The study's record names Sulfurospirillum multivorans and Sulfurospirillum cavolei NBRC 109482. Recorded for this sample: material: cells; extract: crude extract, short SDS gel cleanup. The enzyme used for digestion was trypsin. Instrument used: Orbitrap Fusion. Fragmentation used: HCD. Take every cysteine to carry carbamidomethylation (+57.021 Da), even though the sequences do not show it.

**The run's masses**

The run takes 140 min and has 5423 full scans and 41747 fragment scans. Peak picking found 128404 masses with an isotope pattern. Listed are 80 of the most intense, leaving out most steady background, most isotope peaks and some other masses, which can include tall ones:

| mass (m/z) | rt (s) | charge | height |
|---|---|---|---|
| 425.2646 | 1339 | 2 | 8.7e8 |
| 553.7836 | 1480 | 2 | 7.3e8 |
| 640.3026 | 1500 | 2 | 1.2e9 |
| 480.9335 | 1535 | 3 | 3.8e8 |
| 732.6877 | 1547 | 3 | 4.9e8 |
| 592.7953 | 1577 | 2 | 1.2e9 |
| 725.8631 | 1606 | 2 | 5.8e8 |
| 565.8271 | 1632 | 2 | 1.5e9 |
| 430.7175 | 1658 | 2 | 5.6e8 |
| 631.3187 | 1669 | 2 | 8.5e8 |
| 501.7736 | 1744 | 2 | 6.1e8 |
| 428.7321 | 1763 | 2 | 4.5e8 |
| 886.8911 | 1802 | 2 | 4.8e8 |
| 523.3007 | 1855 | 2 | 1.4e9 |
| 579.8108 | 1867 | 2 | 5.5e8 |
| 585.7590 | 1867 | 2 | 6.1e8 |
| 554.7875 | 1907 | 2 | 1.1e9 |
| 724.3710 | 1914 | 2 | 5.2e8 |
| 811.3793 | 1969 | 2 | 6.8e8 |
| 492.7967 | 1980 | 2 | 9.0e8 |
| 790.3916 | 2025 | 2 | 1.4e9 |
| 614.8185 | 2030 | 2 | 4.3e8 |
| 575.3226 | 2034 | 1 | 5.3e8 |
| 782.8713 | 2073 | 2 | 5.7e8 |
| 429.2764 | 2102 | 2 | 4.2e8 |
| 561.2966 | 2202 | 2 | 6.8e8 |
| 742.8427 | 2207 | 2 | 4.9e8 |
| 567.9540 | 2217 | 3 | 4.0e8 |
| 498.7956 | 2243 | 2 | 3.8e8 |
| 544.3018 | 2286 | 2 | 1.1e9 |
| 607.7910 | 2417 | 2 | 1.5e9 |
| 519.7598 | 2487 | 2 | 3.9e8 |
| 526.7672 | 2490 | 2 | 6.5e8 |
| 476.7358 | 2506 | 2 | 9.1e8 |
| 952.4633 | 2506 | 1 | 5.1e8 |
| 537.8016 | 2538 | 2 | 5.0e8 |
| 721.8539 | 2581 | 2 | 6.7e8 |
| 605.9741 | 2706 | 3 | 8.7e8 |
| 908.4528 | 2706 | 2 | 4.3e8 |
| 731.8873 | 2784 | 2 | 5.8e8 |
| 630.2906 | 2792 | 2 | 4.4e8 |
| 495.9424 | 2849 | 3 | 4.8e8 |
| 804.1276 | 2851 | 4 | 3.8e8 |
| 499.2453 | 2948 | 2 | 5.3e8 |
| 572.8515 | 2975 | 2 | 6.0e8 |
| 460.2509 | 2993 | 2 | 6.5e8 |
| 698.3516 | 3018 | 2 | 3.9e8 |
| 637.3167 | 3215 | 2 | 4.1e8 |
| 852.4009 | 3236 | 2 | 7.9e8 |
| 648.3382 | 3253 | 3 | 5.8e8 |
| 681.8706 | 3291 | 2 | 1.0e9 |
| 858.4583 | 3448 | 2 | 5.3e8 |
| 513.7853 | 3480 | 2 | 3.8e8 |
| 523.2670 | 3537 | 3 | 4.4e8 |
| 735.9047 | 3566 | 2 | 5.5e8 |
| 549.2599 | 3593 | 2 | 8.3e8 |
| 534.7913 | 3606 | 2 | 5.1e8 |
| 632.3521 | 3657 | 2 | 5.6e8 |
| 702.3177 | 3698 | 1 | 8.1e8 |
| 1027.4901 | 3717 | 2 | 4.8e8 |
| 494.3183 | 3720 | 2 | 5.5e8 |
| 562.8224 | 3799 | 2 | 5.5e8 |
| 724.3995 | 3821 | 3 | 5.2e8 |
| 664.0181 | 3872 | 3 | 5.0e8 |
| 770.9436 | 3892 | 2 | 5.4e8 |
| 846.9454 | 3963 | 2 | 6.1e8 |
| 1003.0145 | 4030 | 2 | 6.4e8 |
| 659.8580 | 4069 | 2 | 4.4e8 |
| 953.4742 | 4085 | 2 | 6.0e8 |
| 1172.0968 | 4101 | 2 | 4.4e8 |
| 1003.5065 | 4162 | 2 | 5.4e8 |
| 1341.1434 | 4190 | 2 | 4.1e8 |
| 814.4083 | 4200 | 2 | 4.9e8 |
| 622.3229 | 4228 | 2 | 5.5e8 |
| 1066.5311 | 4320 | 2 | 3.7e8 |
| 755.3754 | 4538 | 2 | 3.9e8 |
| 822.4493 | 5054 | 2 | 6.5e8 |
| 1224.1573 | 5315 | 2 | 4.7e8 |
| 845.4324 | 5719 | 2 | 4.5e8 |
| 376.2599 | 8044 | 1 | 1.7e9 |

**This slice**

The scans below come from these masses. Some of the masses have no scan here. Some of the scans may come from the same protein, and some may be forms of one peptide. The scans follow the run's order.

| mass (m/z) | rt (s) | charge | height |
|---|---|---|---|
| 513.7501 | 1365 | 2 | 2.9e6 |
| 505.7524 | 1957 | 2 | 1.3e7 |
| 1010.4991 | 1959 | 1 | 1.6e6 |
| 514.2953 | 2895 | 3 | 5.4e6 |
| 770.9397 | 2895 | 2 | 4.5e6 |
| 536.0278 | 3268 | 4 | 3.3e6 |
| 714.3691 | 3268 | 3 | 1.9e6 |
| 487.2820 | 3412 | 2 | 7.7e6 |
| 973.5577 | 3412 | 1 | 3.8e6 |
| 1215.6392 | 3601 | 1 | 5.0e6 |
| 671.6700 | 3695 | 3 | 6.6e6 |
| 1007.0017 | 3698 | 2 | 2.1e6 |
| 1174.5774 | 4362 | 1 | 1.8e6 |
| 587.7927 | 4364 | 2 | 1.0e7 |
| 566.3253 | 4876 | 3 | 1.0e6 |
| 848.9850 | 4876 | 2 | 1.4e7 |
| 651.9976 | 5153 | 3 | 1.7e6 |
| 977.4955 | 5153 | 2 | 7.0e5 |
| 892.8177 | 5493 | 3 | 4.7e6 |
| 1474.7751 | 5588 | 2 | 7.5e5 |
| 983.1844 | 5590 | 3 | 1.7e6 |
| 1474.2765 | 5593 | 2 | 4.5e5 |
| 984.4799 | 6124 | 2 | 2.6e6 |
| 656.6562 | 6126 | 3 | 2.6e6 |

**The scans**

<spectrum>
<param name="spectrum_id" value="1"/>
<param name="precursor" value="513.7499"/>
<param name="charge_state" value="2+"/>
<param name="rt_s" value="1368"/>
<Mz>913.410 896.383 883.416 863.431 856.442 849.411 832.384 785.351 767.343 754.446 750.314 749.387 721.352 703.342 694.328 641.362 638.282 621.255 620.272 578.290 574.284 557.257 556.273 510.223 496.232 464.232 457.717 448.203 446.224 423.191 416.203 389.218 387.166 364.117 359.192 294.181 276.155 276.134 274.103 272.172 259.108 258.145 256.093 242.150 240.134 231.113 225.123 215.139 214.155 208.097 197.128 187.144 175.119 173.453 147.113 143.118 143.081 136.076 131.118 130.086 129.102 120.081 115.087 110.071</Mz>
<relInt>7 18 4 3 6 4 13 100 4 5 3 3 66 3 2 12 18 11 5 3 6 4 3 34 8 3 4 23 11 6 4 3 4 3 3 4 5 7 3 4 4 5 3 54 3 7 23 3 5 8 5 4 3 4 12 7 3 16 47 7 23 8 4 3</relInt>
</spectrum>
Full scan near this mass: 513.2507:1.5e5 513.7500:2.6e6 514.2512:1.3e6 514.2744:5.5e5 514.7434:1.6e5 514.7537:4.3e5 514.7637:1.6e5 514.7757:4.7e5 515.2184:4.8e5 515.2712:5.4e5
Rank 1: LQFQSM(+15.99)EK
Chance of being right: 99%
Ions assigned: y6 at 785.35 | y6-CH4SO at 721.35 | b2 at 242.15 | y4 at 510.22 | y7-H2O²⁺ at 448.20 | b2-NH3 at 225.12 | y1-H2O at 129.10 | y7-NH3 at 896.38 | y5 at 638.28 | y1 at 147.11 | y5-NH3 at 621.26 | y4-CH4SO at 446.22 | imm(F) at 120.08 | y7 at 913.41 | internal QF at 276.13 | y1-NH3 at 130.09 | y3 at 423.19 | y5-CH4SO at 574.28 | y5-H2O at 620.27 | y2 at 276.16 | a2 at 214.16 | y2-H2O at 258.15 | y7-CH4SO at 849.41 | y6-H2O at 767.34 | b3 at 389.22 | internal SM(+15.99)E at 364.12 | y3-CH4SO at 359.19

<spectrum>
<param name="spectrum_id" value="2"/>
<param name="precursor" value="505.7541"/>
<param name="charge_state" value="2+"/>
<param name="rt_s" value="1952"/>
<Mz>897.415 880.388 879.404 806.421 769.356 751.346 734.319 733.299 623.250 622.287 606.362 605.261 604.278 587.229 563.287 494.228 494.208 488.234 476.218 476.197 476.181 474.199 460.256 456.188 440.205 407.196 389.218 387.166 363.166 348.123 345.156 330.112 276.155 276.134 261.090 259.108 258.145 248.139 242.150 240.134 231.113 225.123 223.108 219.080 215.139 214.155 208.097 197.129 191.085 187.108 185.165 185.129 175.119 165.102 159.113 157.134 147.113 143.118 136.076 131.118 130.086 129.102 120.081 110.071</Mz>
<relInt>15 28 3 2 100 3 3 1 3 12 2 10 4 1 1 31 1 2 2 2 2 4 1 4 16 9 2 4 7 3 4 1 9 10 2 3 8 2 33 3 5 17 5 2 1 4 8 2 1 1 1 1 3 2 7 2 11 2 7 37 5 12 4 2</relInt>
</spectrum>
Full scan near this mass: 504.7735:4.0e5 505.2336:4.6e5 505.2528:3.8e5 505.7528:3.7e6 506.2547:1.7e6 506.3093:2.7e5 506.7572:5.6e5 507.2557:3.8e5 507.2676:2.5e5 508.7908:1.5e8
Compared with scan 1, this peptide measures about 15.99 Da lighter. Shared peaks include that scan's b2, b3, y1 and y2. Moved by the same mass: that scan's y3 to 407.20, y4 to 494.23, y5 to 622.29, y6 to 769.36, y7 to 897.42.
Rank 1: LQFQSMEK
Chance of being right: 99%
Ions assigned: y6 at 769.36 | b2 at 242.15 | y4 at 494.23 | y7-NH3 at 880.39 | b2-NH3 at 225.12 | y7-H2O²⁺ at 440.21 | y7 at 897.42 | y5 at 622.29 | y1-H2O at 129.10 | y1 at 147.11 | internal QF at 276.13 | y5-NH3 at 605.26 | y3 at 407.20 | y2 at 276.16 | y2-H2O at 258.15 | internal FQS at 363.17 | y1-NH3 at 130.09 | imm(F) at 120.08 | y5-H2O at 604.28 | internal FQS-H2O at 345.16 | a2 at 214.16 | y7-H2O at 879.40 | y6-H2O at 751.35 | internal SME at 348.12 | y4-H2O at 476.22 | b3 at 389.22 | internal SM at 219.08 | internal ME at 261.09 | internal QSME at 476.18 | internal QF-CO at 248.14 | internal FQSM at 494.21 | internal SME-H2O at 330.11 | internal SM-CO at 191.09

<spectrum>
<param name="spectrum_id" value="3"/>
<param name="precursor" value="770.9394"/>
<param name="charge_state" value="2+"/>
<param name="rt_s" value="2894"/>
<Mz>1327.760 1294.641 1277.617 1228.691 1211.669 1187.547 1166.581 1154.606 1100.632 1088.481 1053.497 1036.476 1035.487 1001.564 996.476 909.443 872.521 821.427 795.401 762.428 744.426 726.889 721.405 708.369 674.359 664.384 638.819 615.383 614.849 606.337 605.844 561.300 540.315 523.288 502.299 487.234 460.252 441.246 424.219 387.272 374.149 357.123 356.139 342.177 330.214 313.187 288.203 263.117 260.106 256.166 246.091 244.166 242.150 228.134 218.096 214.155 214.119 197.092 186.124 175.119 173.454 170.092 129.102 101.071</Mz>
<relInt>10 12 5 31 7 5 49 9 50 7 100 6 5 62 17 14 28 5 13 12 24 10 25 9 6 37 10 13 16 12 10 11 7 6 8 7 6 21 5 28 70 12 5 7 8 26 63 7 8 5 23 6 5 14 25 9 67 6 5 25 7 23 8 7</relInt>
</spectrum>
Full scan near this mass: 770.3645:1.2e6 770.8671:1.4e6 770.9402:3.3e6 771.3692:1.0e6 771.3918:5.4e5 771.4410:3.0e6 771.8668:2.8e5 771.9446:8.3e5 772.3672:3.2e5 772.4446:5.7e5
Rank 1: VNVQVEKELDLVR
Chance of being right: 99%
Ions assigned: b2 at 214.12 | y8 at 1001.56 | y9 at 1100.63 | y11²⁺ at 664.38 | y10 at 1228.69 | y7 at 872.52 | y3 at 387.27 | b3 at 313.19 | y1 at 175.12 | y12²⁺ at 721.41 | y6 at 744.43 | b4 at 441.25 | y10²⁺ at 614.85 | internal VQ at 228.13 | y5 at 615.38 | y10-NH3²⁺ at 606.34 | parent-NH3²⁺ at 762.43 | y10-H2O²⁺ at 605.84 | y11 at 1327.76 | b10 at 1154.61 | y4 at 502.30 | b5 at 540.32 | internal NVQ at 342.18 | y10-NH3 at 1211.67 | imm(Q) at 101.07 | b2-NH3 at 197.09 | b5-NH3 at 523.29 | a2 at 186.12 | b4-NH3 at 424.22
Likely also present: NMQIGSNSFTGDIR (2+), giving b2 at 246.09 | y2 at 288.20 | b3 at 374.15 | y4 at 460.25 | b4 at 487.23 | y5 at 561.30 | y6 at 708.37 | y7 at 795.40 | y8 at 909.44 | y9 at 996.48 | y10 at 1053.50 | y11 at 1166.58 | y12 at 1294.64

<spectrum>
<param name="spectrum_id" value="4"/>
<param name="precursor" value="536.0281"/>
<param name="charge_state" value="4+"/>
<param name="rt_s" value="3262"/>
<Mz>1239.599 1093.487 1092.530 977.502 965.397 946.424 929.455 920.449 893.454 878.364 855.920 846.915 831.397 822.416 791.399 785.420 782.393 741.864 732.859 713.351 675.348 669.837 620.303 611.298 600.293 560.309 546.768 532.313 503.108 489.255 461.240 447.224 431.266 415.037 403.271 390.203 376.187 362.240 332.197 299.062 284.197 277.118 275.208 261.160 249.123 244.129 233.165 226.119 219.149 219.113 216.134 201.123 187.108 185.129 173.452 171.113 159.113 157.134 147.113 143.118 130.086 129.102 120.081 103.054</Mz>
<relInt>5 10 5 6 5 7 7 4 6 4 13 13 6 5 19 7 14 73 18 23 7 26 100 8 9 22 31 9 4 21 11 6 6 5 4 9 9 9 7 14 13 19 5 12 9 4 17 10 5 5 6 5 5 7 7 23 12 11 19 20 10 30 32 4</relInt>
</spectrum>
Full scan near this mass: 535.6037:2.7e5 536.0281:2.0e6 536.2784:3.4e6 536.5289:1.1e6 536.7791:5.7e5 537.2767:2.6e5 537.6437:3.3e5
Rank 1: VALFEVGSVFDSERNESKK
Chance of being right: 99%
Ions assigned: y10²⁺ at 620.30 | y13²⁺ at 741.86 | imm(F) at 120.08 | y9²⁺ at 546.77 | y1-H2O at 129.10 | y11²⁺ at 669.84 | b2 at 171.11 | y12²⁺ at 713.35 | b5 at 560.31 | y8²⁺ at 489.26 | a2 at 143.12 | internal FE at 277.12 | y14²⁺ at 791.40 | y1 at 147.11 | y13-H2O²⁺ at 732.86 | internal LF-CO at 233.17 | y14-H2O²⁺ at 782.39 | b3 at 284.20 | y15²⁺ at 855.92 | y15-H2O²⁺ at 846.92 | internal SV-CO at 159.11 | internal LF at 261.16 | internal AL-CO at 157.13 | internal ALFE at 461.24 | internal VGS-H2O at 226.12 | y1-NH3 at 130.09 | internal LFE at 390.20 | internal FEV at 376.19 | a5 at 532.31 | internal FE-CO at 249.12 | y3 at 362.24 | y10-H2O²⁺ at 611.30 | b8-H2O at 785.42 | internal AL at 185.13 | y16²⁺ at 929.46 | internal ALF at 332.20 | internal SK at 216.13 | b4 at 431.27 | y8 at 977.50 | y2 at 275.21 | y10 at 1239.60 | internal SV at 187.11 | y9 at 1092.53 | y16-H2O²⁺ at 920.45 | a4 at 403.27 | internal VGS at 244.13

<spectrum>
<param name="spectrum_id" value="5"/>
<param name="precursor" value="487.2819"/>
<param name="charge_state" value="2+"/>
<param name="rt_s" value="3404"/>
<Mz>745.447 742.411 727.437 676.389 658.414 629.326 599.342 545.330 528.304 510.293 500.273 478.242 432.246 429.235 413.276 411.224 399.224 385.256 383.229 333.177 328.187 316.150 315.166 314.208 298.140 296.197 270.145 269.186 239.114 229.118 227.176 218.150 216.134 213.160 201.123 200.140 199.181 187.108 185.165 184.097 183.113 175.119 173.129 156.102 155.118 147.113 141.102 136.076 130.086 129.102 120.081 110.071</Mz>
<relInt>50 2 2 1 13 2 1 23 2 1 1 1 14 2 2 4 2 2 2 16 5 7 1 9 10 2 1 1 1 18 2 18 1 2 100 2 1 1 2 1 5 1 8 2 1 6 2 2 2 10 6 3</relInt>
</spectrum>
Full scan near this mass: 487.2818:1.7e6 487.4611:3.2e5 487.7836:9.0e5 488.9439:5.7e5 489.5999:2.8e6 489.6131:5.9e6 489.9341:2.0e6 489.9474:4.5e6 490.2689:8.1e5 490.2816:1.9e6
Rank 1: DLSLLVDAK
Chance of being right: 99%
Ions assigned: a2 at 201.12 | y7 at 745.45 | y5 at 545.33 | b2 at 229.12 | y2 at 218.15 | y3 at 333.18 | y4 at 432.25 | y6 at 658.41 | b3-H2O at 298.14 | y1-H2O at 129.10 | internal LSL at 314.21 | b3 at 316.15 | y1 at 147.11 | internal LVD at 328.19 | b4-H2O at 411.22 | y5-NH3 at 528.30 | y1-NH3 at 130.09 | y2-H2O at 200.14 | internal LL at 227.18 | y7-H2O at 727.44 | internal LV-CO at 185.17 | internal SLLV at 413.28 | b4 at 429.24 | internal LSL-H2O at 296.20 | internal LVDA at 399.22 | internal LV at 213.16 | internal LL-CO at 199.18 | y3-H2O at 315.17

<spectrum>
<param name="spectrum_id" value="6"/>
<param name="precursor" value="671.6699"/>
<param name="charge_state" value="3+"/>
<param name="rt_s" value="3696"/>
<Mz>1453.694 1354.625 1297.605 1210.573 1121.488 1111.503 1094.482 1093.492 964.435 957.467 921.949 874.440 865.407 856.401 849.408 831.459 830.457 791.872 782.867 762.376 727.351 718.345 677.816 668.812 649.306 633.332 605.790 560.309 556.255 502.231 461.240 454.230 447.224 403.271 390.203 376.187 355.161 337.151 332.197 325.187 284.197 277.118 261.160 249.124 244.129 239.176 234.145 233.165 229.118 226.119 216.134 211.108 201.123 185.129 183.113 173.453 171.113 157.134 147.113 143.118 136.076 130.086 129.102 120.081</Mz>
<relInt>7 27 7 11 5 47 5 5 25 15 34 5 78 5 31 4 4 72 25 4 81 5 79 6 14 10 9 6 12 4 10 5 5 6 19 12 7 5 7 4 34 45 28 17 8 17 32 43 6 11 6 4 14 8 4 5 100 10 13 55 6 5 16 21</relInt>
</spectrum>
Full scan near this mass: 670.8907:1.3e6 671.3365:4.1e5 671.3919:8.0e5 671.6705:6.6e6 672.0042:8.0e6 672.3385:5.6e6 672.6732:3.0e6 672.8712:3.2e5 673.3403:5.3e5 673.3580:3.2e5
Compared with scan 4, this peptide measures about 128.10 Da lighter. Recurring here: scan 4's b2, b3, b5 and y1. Shifted by that mass, divided by the ion's charge: scan 4's y3 to 234.15 (y2 here), y8 to 849.41 (y7 here), y9 to 964.44 (y8 here), y10 to 1111.50 (y9 here), y10²⁺ to 556.26 (y9²⁺ here).
Rank 1: VALFEVGSVFDSERNESK
Chance of being right: 99%
Ions assigned: b2 at 171.11 | y13²⁺ at 727.35 | y12²⁺ at 677.82 | y15²⁺ at 865.41 | y14²⁺ at 791.87 | a2 at 143.12 | y9 at 1111.50 | internal FE at 277.12 | internal LF-CO at 233.17 | y16²⁺ at 921.95 | b3 at 284.20 | y2 at 234.15 | y7 at 849.41 | internal LF at 261.16 | y12 at 1354.63 | y14-H2O²⁺ at 782.87 | y8 at 964.44 | imm(F) at 120.08 | internal LFE at 390.20 | internal FE-CO at 249.12 | y1-H2O at 129.10 | y17²⁺ at 957.47 | y11²⁺ at 649.31 | internal EV-CO at 201.12 | y1 at 147.11 | y9²⁺ at 556.26 | internal FEV at 376.19 | internal VGS-H2O at 226.12 | y10 at 1210.57 | y5 at 633.33 | internal ALFE at 461.24 | internal AL-CO at 157.13 | y10²⁺ at 605.79 | internal VGS at 244.13 | internal AL at 185.13 | y11 at 1297.61 | y13 at 1453.69 | internal ALF at 332.20 | internal EV at 229.12 | y12-H2O²⁺ at 668.81 | y2-H2O at 216.13 | b5 at 560.31 | y13-H2O²⁺ at 718.35 | y1-NH3 at 130.09 | y9-NH3 at 1094.48 | y15-H2O²⁺ at 856.40 | y9-H2O at 1093.49 | internal EV-H2O at 211.11 | y6 at 762.38

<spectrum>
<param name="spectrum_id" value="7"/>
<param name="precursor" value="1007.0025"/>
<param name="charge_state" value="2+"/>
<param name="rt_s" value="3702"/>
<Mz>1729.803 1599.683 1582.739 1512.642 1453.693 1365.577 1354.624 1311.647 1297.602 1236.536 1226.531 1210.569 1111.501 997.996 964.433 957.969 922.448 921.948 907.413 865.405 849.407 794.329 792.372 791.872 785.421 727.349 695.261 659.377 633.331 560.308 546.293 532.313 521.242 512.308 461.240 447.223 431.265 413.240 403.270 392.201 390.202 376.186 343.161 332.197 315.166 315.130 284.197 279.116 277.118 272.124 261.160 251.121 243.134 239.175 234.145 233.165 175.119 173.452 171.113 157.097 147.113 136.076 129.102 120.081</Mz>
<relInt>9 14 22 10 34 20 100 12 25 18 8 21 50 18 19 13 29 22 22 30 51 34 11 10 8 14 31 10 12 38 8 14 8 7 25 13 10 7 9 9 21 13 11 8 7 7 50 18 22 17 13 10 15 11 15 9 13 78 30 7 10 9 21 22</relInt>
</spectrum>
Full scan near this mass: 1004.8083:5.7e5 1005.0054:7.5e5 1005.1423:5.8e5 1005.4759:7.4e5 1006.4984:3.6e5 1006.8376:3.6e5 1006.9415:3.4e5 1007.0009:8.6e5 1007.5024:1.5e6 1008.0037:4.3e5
The same neutral mass as scan 6, at another charge and at about the same time. Recurring here: that scan's y10, y11, y12, y13, y13²⁺, y14²⁺, y15²⁺ and y16²⁺.
Rank 1: VALFEVGSVFDSERNESK
Chance of being right: 99%
Ions assigned: y12 at 1354.62 | y7 at 849.41 | y9 at 1111.50 | b3 at 284.20 | b5 at 560.31 | y13 at 1453.69 | b2 at 171.11 | y15²⁺ at 865.41 | y16²⁺ M+1 at 922.45 | y11 at 1297.60 | internal ALFE at 461.24 | y16²⁺ at 921.95 | internal FE at 277.12 | y14 at 1582.74 | imm(F) at 120.08 | internal LFE at 390.20 | y1-H2O at 129.10 | y10 at 1210.57 | y8 at 964.43 | parent-H2O²⁺ at 998.00 | y2 at 234.15 | a5 at 532.31 | y13²⁺ at 727.35 | internal FEV at 376.19 | internal LF at 261.16 | y5 at 633.33 | y14²⁺ M+1 at 792.37 | b4 at 431.27 | b6 at 659.38 | y14²⁺ at 791.87 | y1 at 147.11 | a4 at 403.27 | y15 at 1729.80 | internal LF-CO at 233.17 | internal ALF at 332.20 | b8-H2O at 785.42
Likely also present: GVDAASFEDDVIVCECAR (2+), giving b2 at 157.10 | y1 at 175.12 | b3 at 272.12 | b4 at 343.16 | y5 at 695.26 | y6 at 794.33 | y7 at 907.41 | y10 at 1236.54 | y11 at 1365.58 | y12 at 1512.64 | y13 at 1599.68

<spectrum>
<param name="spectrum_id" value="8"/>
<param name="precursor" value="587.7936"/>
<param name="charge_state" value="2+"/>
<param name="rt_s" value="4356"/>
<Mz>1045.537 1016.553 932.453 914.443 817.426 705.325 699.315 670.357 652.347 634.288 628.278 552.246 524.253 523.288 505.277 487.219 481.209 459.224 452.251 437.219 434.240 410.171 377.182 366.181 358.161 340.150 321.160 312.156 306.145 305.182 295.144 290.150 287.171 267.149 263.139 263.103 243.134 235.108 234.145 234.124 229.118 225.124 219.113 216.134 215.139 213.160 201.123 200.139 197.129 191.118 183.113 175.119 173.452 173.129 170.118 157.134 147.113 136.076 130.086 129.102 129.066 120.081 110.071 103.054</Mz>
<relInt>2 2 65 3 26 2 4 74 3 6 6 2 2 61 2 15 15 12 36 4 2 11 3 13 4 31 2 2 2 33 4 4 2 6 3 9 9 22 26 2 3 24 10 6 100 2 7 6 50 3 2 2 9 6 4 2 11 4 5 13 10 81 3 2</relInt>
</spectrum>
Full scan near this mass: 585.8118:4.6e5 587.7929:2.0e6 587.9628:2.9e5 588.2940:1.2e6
Rank 1: EIDFFAFASK
Chance of being right: 99%
Ions assigned: a2 at 215.14 | imm(F) at 120.08 | y6 at 670.36 | y8 at 932.45 | y5 at 523.29 | y4 at 452.25 | y3 at 305.18 | b3-H2O at 340.15 | y2 at 234.15 | y7 at 817.43 | b2-H2O at 225.12 | internal DF-CO at 235.11 | b4-H2O at 487.22 | internal DFFA at 481.21 | y1-H2O at 129.10 | internal FFA at 366.18 | y1 at 147.11 | internal DFF at 410.17 | internal FA at 219.11 | b2 at 243.13 | internal DF at 263.10 | internal ID-CO at 201.12 | internal FF-CO at 267.15 | b5-H2O at 634.29 | y2-H2O at 216.13 | y1-NH3 at 130.09 | internal AFA at 290.15 | internal FF at 295.14 | b3 at 358.16 | internal FAFA at 437.22 | y8-H2O at 914.44 | internal ID at 229.12 | internal FA-CO at 191.12 | internal AFAS at 377.18 | y6-H2O at 652.35 | b6-H2O at 705.33 | y4-H2O at 434.24 | internal FAS at 306.15 | y9 at 1045.54 | y5-H2O at 505.28 | y3-H2O at 287.17

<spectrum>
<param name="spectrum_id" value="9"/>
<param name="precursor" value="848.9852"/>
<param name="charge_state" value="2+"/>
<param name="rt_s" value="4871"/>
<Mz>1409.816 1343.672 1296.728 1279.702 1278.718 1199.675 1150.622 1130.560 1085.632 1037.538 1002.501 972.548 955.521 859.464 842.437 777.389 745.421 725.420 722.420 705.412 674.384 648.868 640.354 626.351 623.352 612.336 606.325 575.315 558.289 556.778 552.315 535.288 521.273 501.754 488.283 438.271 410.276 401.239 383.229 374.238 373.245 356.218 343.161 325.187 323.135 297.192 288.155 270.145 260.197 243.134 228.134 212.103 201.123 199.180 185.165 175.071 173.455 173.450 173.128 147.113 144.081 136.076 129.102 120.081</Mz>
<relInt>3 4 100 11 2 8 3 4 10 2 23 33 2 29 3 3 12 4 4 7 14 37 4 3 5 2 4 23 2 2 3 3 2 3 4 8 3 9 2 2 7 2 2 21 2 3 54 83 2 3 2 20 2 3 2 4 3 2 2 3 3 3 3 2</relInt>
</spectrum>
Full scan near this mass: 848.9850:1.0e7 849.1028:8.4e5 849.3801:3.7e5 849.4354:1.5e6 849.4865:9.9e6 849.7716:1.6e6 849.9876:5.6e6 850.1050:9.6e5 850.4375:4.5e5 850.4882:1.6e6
Rank 1: SSLLPNILNAVSNNLK
Chance of being right: 99%
Ions assigned: y12 at 1296.73 | b3-H2O at 270.15 | b3 at 288.16 | y12²⁺ at 648.87 | y9 at 972.55 | y8 at 859.46 | y5 at 575.32 | internal LPN at 325.19 | internal PN at 212.10 | y6 at 674.38 | y7 at 745.42 | y12-NH3 at 1279.70 | y10 at 1085.63 | b4 at 401.24 | internal LLPN at 438.27 | y11 at 1199.68 | y13²⁺ at 705.41 | a4 at 373.25 | internal PNILNA at 623.35 | b7 at 725.42 | y4 at 488.28 | y12-NH3²⁺ at 640.35 | b2 at 175.07 | y1-H2O at 129.10 | y1 at 147.11 | internal PNILN at 552.32 | y13 at 1409.82 | y8-NH3 at 842.44 | b6 at 612.34 | internal SL at 201.12 | internal NI at 228.13 | y12-H2O at 1278.72 | y9-NH3 at 955.52 | y5-NH3 at 558.29 | internal SL-CO at 173.13 | y3 at 374.24 | y2 at 260.20 | b4-H2O at 383.23

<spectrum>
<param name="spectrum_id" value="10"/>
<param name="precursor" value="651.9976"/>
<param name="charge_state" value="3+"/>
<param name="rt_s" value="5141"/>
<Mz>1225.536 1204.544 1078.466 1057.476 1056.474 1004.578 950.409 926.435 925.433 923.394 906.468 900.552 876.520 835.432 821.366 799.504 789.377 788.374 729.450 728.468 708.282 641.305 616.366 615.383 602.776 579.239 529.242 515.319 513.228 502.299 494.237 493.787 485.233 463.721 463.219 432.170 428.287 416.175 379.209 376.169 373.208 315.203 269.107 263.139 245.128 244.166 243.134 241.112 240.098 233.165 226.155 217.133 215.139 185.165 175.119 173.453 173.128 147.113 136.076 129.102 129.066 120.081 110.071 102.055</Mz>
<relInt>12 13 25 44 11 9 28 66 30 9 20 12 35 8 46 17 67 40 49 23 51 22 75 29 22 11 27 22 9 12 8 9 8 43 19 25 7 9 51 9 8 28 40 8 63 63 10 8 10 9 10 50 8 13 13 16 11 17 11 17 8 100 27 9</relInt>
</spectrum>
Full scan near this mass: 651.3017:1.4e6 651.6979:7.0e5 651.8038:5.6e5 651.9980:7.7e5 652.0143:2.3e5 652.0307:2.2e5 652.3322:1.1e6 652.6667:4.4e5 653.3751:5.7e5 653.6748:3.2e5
Rank 1: MHYFELEQFITSIAPK
Chance of being right: 99%
Ions assigned: imm(F) at 120.08 | y6 at 616.37 | y2 at 244.17 | b5 at 708.28 | y7 at 729.45 | b6 at 821.37 | b2 at 269.11 | y8 at 876.52 | y3 at 315.20 | b7 at 950.41 | imm(H) at 110.07 | b3 at 432.17 | b8 at 1078.47 | y5 at 515.32 | y1 at 147.11 | y1-H2O at 129.10 | b9 at 1225.54 | b4 at 579.24 | imm(Y) at 136.08 | y2-H2O at 226.16 | internal EL at 243.13 | y9 at 1004.58 | imm(E) at 102.06 | y9-H2O²⁺ at 493.79 | internal IT at 215.14 | a2 at 241.11 | internal TSIA at 373.21 | y4 at 428.29

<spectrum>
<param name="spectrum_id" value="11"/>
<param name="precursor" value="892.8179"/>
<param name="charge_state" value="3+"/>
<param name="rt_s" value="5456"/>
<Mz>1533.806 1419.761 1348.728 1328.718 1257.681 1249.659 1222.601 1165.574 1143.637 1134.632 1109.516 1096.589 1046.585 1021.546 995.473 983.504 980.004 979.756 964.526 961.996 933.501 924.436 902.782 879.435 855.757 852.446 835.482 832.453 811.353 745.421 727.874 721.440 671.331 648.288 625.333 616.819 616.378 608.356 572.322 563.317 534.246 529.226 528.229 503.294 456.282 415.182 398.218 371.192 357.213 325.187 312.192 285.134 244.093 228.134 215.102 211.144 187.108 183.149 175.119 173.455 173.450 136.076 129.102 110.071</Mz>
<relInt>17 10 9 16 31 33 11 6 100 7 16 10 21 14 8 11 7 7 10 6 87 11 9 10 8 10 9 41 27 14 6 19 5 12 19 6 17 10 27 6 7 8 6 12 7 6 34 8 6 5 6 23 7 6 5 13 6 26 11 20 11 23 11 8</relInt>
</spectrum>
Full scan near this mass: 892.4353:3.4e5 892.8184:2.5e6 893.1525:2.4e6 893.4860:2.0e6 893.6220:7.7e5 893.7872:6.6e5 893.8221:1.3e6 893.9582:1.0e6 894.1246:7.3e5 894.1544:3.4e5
Rank 1: FHLPLLNEGLDVANPITSELNTLR
Chance of being right: 99%
Ions assigned: y10 at 1143.64 | y8 at 933.50 | y7 at 832.45 | b3 at 398.22 | b11 at 1249.66 | y11 at 1257.68 | y10²⁺ at 572.32 | internal LP-CO at 183.15 | b2 at 285.13 | y9 at 1046.59 | b11²⁺ at 625.33 | b6 at 721.44 | b14 at 1533.81 | y5 at 616.38 | y12 at 1328.72 | y6 at 745.42 | b9 at 1021.55 | internal LP at 211.14 | y4 at 503.29 | y1 at 175.12 | b8 at 964.53 | b13 at 1419.76 | b5 at 608.36 | b12 at 1348.73 | b7 at 835.48 | imm(H) at 110.07 | internal NE at 244.09 | b10 at 1134.63 | internal EGLD at 415.18 | y10-H2O²⁺ at 563.32 | internal PIT at 312.19 | internal DV-CO at 187.11 | b11-NH3²⁺ at 616.82 | internal LN at 228.13 | internal DV at 215.10 | internal NPI at 325.19

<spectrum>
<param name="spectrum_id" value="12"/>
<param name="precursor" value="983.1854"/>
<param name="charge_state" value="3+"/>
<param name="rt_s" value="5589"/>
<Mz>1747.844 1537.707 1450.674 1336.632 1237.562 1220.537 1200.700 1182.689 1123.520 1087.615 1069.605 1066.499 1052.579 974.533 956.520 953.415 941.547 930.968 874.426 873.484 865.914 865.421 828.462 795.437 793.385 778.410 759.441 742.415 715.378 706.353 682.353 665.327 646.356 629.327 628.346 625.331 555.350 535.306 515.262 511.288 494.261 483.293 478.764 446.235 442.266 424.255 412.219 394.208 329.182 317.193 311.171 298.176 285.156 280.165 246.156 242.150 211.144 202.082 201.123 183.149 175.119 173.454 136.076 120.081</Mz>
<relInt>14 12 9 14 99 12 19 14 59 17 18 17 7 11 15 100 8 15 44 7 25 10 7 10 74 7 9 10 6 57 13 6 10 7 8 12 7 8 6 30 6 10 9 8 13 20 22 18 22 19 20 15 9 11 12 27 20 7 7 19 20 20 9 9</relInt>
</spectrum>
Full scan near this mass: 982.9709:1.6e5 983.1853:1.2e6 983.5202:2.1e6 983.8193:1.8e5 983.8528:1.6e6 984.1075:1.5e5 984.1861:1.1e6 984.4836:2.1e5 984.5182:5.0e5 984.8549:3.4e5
Rank 1: IQSILGNFTLLPLSNVNGLCSPYEAAR
Chance of being right: 98%
Ions assigned: y8 at 953.42 | y11 at 1237.56 | y7 at 793.39 | y10 at 1123.52 | y6 at 706.35 | y16²⁺ at 874.43 | internal PLSNV at 511.29 | b2 at 242.15 | y16-NH3²⁺ at 865.91 | b3 at 329.18 | internal PLSN at 412.22 | y1 at 175.12 | b3-H2O at 311.17 | internal LP at 211.14 | b4-H2O at 424.26 | internal LP-CO at 183.15 | b11 at 1200.70 | y3 at 317.19 | b10-H2O at 1069.61 | b10 at 1087.62 | y9 at 1066.50 | y17²⁺ at 930.97 | internal PLS at 298.18 | b9-H2O at 956.52 | y16 at 1747.84 | y12 at 1336.63 | b11-H2O at 1182.69 | b4 at 442.27 | y14 at 1537.71 | y2 at 246.16 | internal PLSNVN at 625.33 | y11-NH3 at 1220.54 | internal PLS-H2O at 280.17 | b9 at 974.53 | y16-H2O²⁺ at 865.42 | imm(F) at 120.08 | imm(Y) at 136.08 | y13 at 1450.67 | internal LGN at 285.16 | y4 at 446.24 | b8 at 873.48 | internal SN at 202.08 | internal SI at 201.12 | b5 at 555.35

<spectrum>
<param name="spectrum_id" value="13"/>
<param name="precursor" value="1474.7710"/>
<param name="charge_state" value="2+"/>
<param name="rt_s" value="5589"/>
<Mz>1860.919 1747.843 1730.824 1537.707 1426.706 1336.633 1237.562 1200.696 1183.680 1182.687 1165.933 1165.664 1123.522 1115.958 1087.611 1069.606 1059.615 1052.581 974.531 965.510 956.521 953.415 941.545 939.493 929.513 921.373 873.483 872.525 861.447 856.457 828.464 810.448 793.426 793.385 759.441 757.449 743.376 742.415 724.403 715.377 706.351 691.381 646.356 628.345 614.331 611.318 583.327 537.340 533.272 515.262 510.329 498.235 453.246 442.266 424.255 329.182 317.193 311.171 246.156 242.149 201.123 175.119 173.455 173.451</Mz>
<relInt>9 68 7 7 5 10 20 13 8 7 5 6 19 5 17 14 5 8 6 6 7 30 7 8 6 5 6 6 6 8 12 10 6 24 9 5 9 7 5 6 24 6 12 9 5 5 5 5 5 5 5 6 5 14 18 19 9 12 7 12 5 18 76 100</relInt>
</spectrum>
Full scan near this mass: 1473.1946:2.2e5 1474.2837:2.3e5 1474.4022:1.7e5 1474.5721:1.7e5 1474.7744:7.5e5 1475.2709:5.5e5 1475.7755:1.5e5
Rank 1: IQSILGNFTLLPLSNVNGLCSPYEAAR with an M+1 precursor
Chance of being right: 98%
Ions assigned: y16 at 1747.84 | y8 at 953.42 | y6 at 706.35 | y7 at 793.39 | y11 at 1237.56 | y10 at 1123.52 | b3 at 329.18 | y1 at 175.12 | b4-H2O at 424.26 | b10 at 1087.61 | b4 at 442.27 | b10-H2O at 1069.61 | b11 at 1200.70 | b3-H2O at 311.17 | b2 at 242.15 | y12 at 1336.63 | y3 at 317.19 | y17 at 1860.92 | b8-NH3 at 856.46 | b11-NH3 at 1183.68 | y2 at 246.16 | b11-H2O at 1182.69 | b9-H2O at 956.52 | y14 at 1537.71 | y16-NH3 at 1730.82 | b8 at 873.48 | b9 at 974.53 | b5-H2O at 537.34 | internal SI at 201.12 | a10 at 1059.62

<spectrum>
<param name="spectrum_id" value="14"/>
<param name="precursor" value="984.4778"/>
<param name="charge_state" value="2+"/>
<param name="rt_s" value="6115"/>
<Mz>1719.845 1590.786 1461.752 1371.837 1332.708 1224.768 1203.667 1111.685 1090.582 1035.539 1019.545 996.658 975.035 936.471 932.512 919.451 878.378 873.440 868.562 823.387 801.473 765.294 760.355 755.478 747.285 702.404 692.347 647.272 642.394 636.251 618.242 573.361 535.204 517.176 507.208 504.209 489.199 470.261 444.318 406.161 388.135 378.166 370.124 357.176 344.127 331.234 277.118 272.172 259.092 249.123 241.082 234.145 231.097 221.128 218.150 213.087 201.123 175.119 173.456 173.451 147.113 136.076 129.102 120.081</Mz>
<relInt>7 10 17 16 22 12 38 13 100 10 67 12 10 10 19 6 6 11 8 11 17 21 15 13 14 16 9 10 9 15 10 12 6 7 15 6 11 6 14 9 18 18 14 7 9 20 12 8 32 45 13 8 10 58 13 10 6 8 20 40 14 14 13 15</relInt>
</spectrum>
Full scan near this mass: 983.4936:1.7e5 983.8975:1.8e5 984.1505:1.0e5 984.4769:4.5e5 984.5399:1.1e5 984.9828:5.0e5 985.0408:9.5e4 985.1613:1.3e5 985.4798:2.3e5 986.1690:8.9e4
Rank 1: TFEEEEIASMVEEILAK
Chance of being right: 99%
Ions assigned: y10 at 1090.58 | y9 at 1019.55 | a2 at 221.13 | b2 at 249.12 | y11 at 1203.67 | internal EE at 259.09 | y12 at 1332.71 | b6 at 765.29 | y3 at 331.23 | y8 at 932.51 | internal EEE at 388.14 | b3 at 378.17 | y7 at 801.47 | y13 at 1461.75 | y6 at 702.40 | b4 at 507.21 | b5 at 636.25 | imm(F) at 120.08 | y4 at 444.32 | b6-H2O at 747.29 | y1 at 147.11 | internal EEE-H2O at 370.12 | y1-H2O at 129.10 | internal EE-H2O at 241.08 | y2 at 218.15 | internal FE at 277.12 | y5 at 573.36 | b4-H2O at 489.20 | b5-H2O at 618.24 | y14 at 1590.79 | internal FEE at 406.16 | internal EEEE at 517.18 | y15 at 1719.85 | y2-NH3 at 201.12 | b7 at 878.38 | internal FEEE at 535.20
Likely also present: ETMYAFLDKLISVALPR (2+), giving y1 at 175.12 | b2 at 231.10 | y2 at 272.17 | y6 at 642.39 | y7 at 755.48 | y8 at 868.56 | y9 at 996.66 | y10 at 1111.69 | y11 at 1224.77 | y12 at 1371.84

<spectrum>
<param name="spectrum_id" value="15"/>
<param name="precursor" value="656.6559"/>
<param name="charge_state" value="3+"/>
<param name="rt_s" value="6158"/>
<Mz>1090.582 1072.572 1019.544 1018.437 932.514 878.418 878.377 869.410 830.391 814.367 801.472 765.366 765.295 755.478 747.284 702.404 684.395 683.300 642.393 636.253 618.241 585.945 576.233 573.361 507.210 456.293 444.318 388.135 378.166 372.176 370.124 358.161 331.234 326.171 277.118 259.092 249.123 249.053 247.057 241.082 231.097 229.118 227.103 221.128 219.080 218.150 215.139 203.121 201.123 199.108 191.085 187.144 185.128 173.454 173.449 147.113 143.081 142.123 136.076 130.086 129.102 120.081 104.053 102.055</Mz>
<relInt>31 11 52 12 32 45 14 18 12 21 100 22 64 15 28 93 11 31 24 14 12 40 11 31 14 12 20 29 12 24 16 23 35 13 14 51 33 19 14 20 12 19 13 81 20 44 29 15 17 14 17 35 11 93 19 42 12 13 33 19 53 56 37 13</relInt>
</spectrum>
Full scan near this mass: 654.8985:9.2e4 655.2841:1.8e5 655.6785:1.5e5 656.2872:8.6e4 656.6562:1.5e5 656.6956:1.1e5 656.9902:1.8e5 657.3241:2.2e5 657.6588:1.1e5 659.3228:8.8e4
Same neutral mass as scan 14, in a different charge state. The peaks in common include scan 14's y3, y4, y5, y6, y7, y8, y9 and y10.
Rank 1: TFEEEEIASMVEEILAK
Chance of being right: 99%
Ions assigned: y7 at 801.47 | y6 at 702.40 | a2 at 221.13 | b6 at 765.30 | imm(F) at 120.08 | y1-H2O at 129.10 | y9 at 1019.54 | internal EE at 259.09 | y2 at 218.15 | y1 at 147.11 | imm(M) at 104.05 | y3 at 331.23 | b2 at 249.12 | y8 at 932.51 | y10 at 1090.58 | y5 at 573.36 | internal EEE at 388.14 | b6-H2O at 747.28 | internal EEI at 372.18 | internal VEE at 358.16 | y4 at 444.32 | internal EE-H2O at 241.08 | internal SM at 219.08 | y1-NH3 at 130.09 | internal VE at 229.12 | internal SM-CO at 191.09 | y2-NH3 at 201.12 | internal EEE-H2O at 370.12 | b5 at 636.25 | internal FE at 277.12 | b4 at 507.21 | b7 at 878.38 | imm(E) at 102.06 | b9-H2O at 1018.44 | b3 at 378.17 | b5-H2O at 618.24 | internal EE-CO at 231.10 | y6-H2O at 684.40 | internal IA at 185.13 | y10-H2O at 1072.57

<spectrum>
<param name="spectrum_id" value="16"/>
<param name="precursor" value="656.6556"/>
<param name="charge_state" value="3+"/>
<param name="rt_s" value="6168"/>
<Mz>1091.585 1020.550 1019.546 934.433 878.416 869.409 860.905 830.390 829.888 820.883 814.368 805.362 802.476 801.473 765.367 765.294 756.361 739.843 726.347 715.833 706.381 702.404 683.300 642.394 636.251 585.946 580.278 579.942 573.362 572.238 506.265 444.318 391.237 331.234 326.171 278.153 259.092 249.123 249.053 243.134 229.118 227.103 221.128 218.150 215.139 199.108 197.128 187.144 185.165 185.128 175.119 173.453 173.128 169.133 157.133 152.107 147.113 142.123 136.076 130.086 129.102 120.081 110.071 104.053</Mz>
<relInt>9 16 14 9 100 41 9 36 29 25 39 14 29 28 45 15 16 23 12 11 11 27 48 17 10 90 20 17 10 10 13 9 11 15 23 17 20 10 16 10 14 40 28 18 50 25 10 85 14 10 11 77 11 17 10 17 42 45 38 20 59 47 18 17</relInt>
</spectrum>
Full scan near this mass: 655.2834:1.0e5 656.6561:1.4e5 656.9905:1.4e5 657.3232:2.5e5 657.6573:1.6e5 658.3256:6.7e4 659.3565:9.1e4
Same precursor as scan 15 and at about the same time. Recurring here: scan 15's y1, y2, y3, y4, y5, y6, y7 and y9.
Rank 1: TFEEEEIASMVEEILAK
Chance of being right: 99%
Ions assigned: y1-H2O at 129.10 | imm(F) at 120.08 | y1 at 147.11 | y7 M+1 at 802.48 | y7 at 801.47 | a2 at 221.13 | y6 at 702.40 | y1-NH3 at 130.09 | y2 at 218.15 | imm(M) at 104.05 | y9 M+1 at 1020.55 | b6 at 765.29 | y3 at 331.23 | y9 at 1019.55 | b2 at 249.12 | b5 at 636.25 | y5 at 573.36 | y4 at 444.32

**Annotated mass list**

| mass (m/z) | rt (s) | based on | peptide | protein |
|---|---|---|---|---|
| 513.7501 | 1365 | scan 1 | LQFQSM(+15.99)EK | pheT |
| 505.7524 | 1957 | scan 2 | LQFQSMEK | pheT |
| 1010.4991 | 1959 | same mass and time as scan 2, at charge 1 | LQFQSMEK | pheT |
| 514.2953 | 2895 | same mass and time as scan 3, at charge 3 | VNVQVEKELDLVR | pheT |
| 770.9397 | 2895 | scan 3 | VNVQVEKELDLVR | pheT |
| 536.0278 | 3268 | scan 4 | VALFEVGSVFDSERNESKK | pheT |
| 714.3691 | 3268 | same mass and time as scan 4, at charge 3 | VALFEVGSVFDSERNESKK | pheT |
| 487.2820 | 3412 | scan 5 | DLSLLVDAK | pheT |
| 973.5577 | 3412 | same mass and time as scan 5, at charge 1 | DLSLLVDAK | pheT |
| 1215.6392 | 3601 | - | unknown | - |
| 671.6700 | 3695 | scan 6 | VALFEVGSVFDSERNESK | pheT |
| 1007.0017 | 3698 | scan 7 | VALFEVGSVFDSERNESK | pheT |
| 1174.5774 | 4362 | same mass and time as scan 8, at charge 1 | EIDFFAFASK | pheT |
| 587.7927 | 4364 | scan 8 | EIDFFAFASK | pheT |
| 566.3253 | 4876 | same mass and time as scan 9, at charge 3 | SSLLPNILNAVSNNLK | pheT |
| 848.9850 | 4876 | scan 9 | SSLLPNILNAVSNNLK | pheT |
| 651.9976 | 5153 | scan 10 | MHYFELEQFITSIAPK | pheT |
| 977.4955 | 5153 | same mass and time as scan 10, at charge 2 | MHYFELEQFITSIAPK | pheT |
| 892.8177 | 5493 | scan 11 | FHLPLLNEGLDVANPITSELNTLR | pheT |
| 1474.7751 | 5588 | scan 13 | IQSILGNFTLLPLSNVNGLCSPYEAAR with an M+1 precursor | pheT |
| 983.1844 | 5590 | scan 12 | IQSILGNFTLLPLSNVNGLCSPYEAAR | pheT |
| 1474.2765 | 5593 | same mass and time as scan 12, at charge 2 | IQSILGNFTLLPLSNVNGLCSPYEAAR | pheT |
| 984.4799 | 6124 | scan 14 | TFEEEEIASMVEEILAK | pheT |
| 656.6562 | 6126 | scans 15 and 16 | TFEEEEIASMVEEILAK | pheT |

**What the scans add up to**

- Scans 1, 2, 3, 4, 5, 6, 7, 8, 9, 10, 11, 12, 13, 14, 15 and 16: 11 peptides of Phenylalanine--tRNA ligase beta subunit (pheT, A0AA86DXI8). These scans cover residues 518-557, 563-581, 603-639, 653-665, 695-719 and 745-769 of its 779 residues.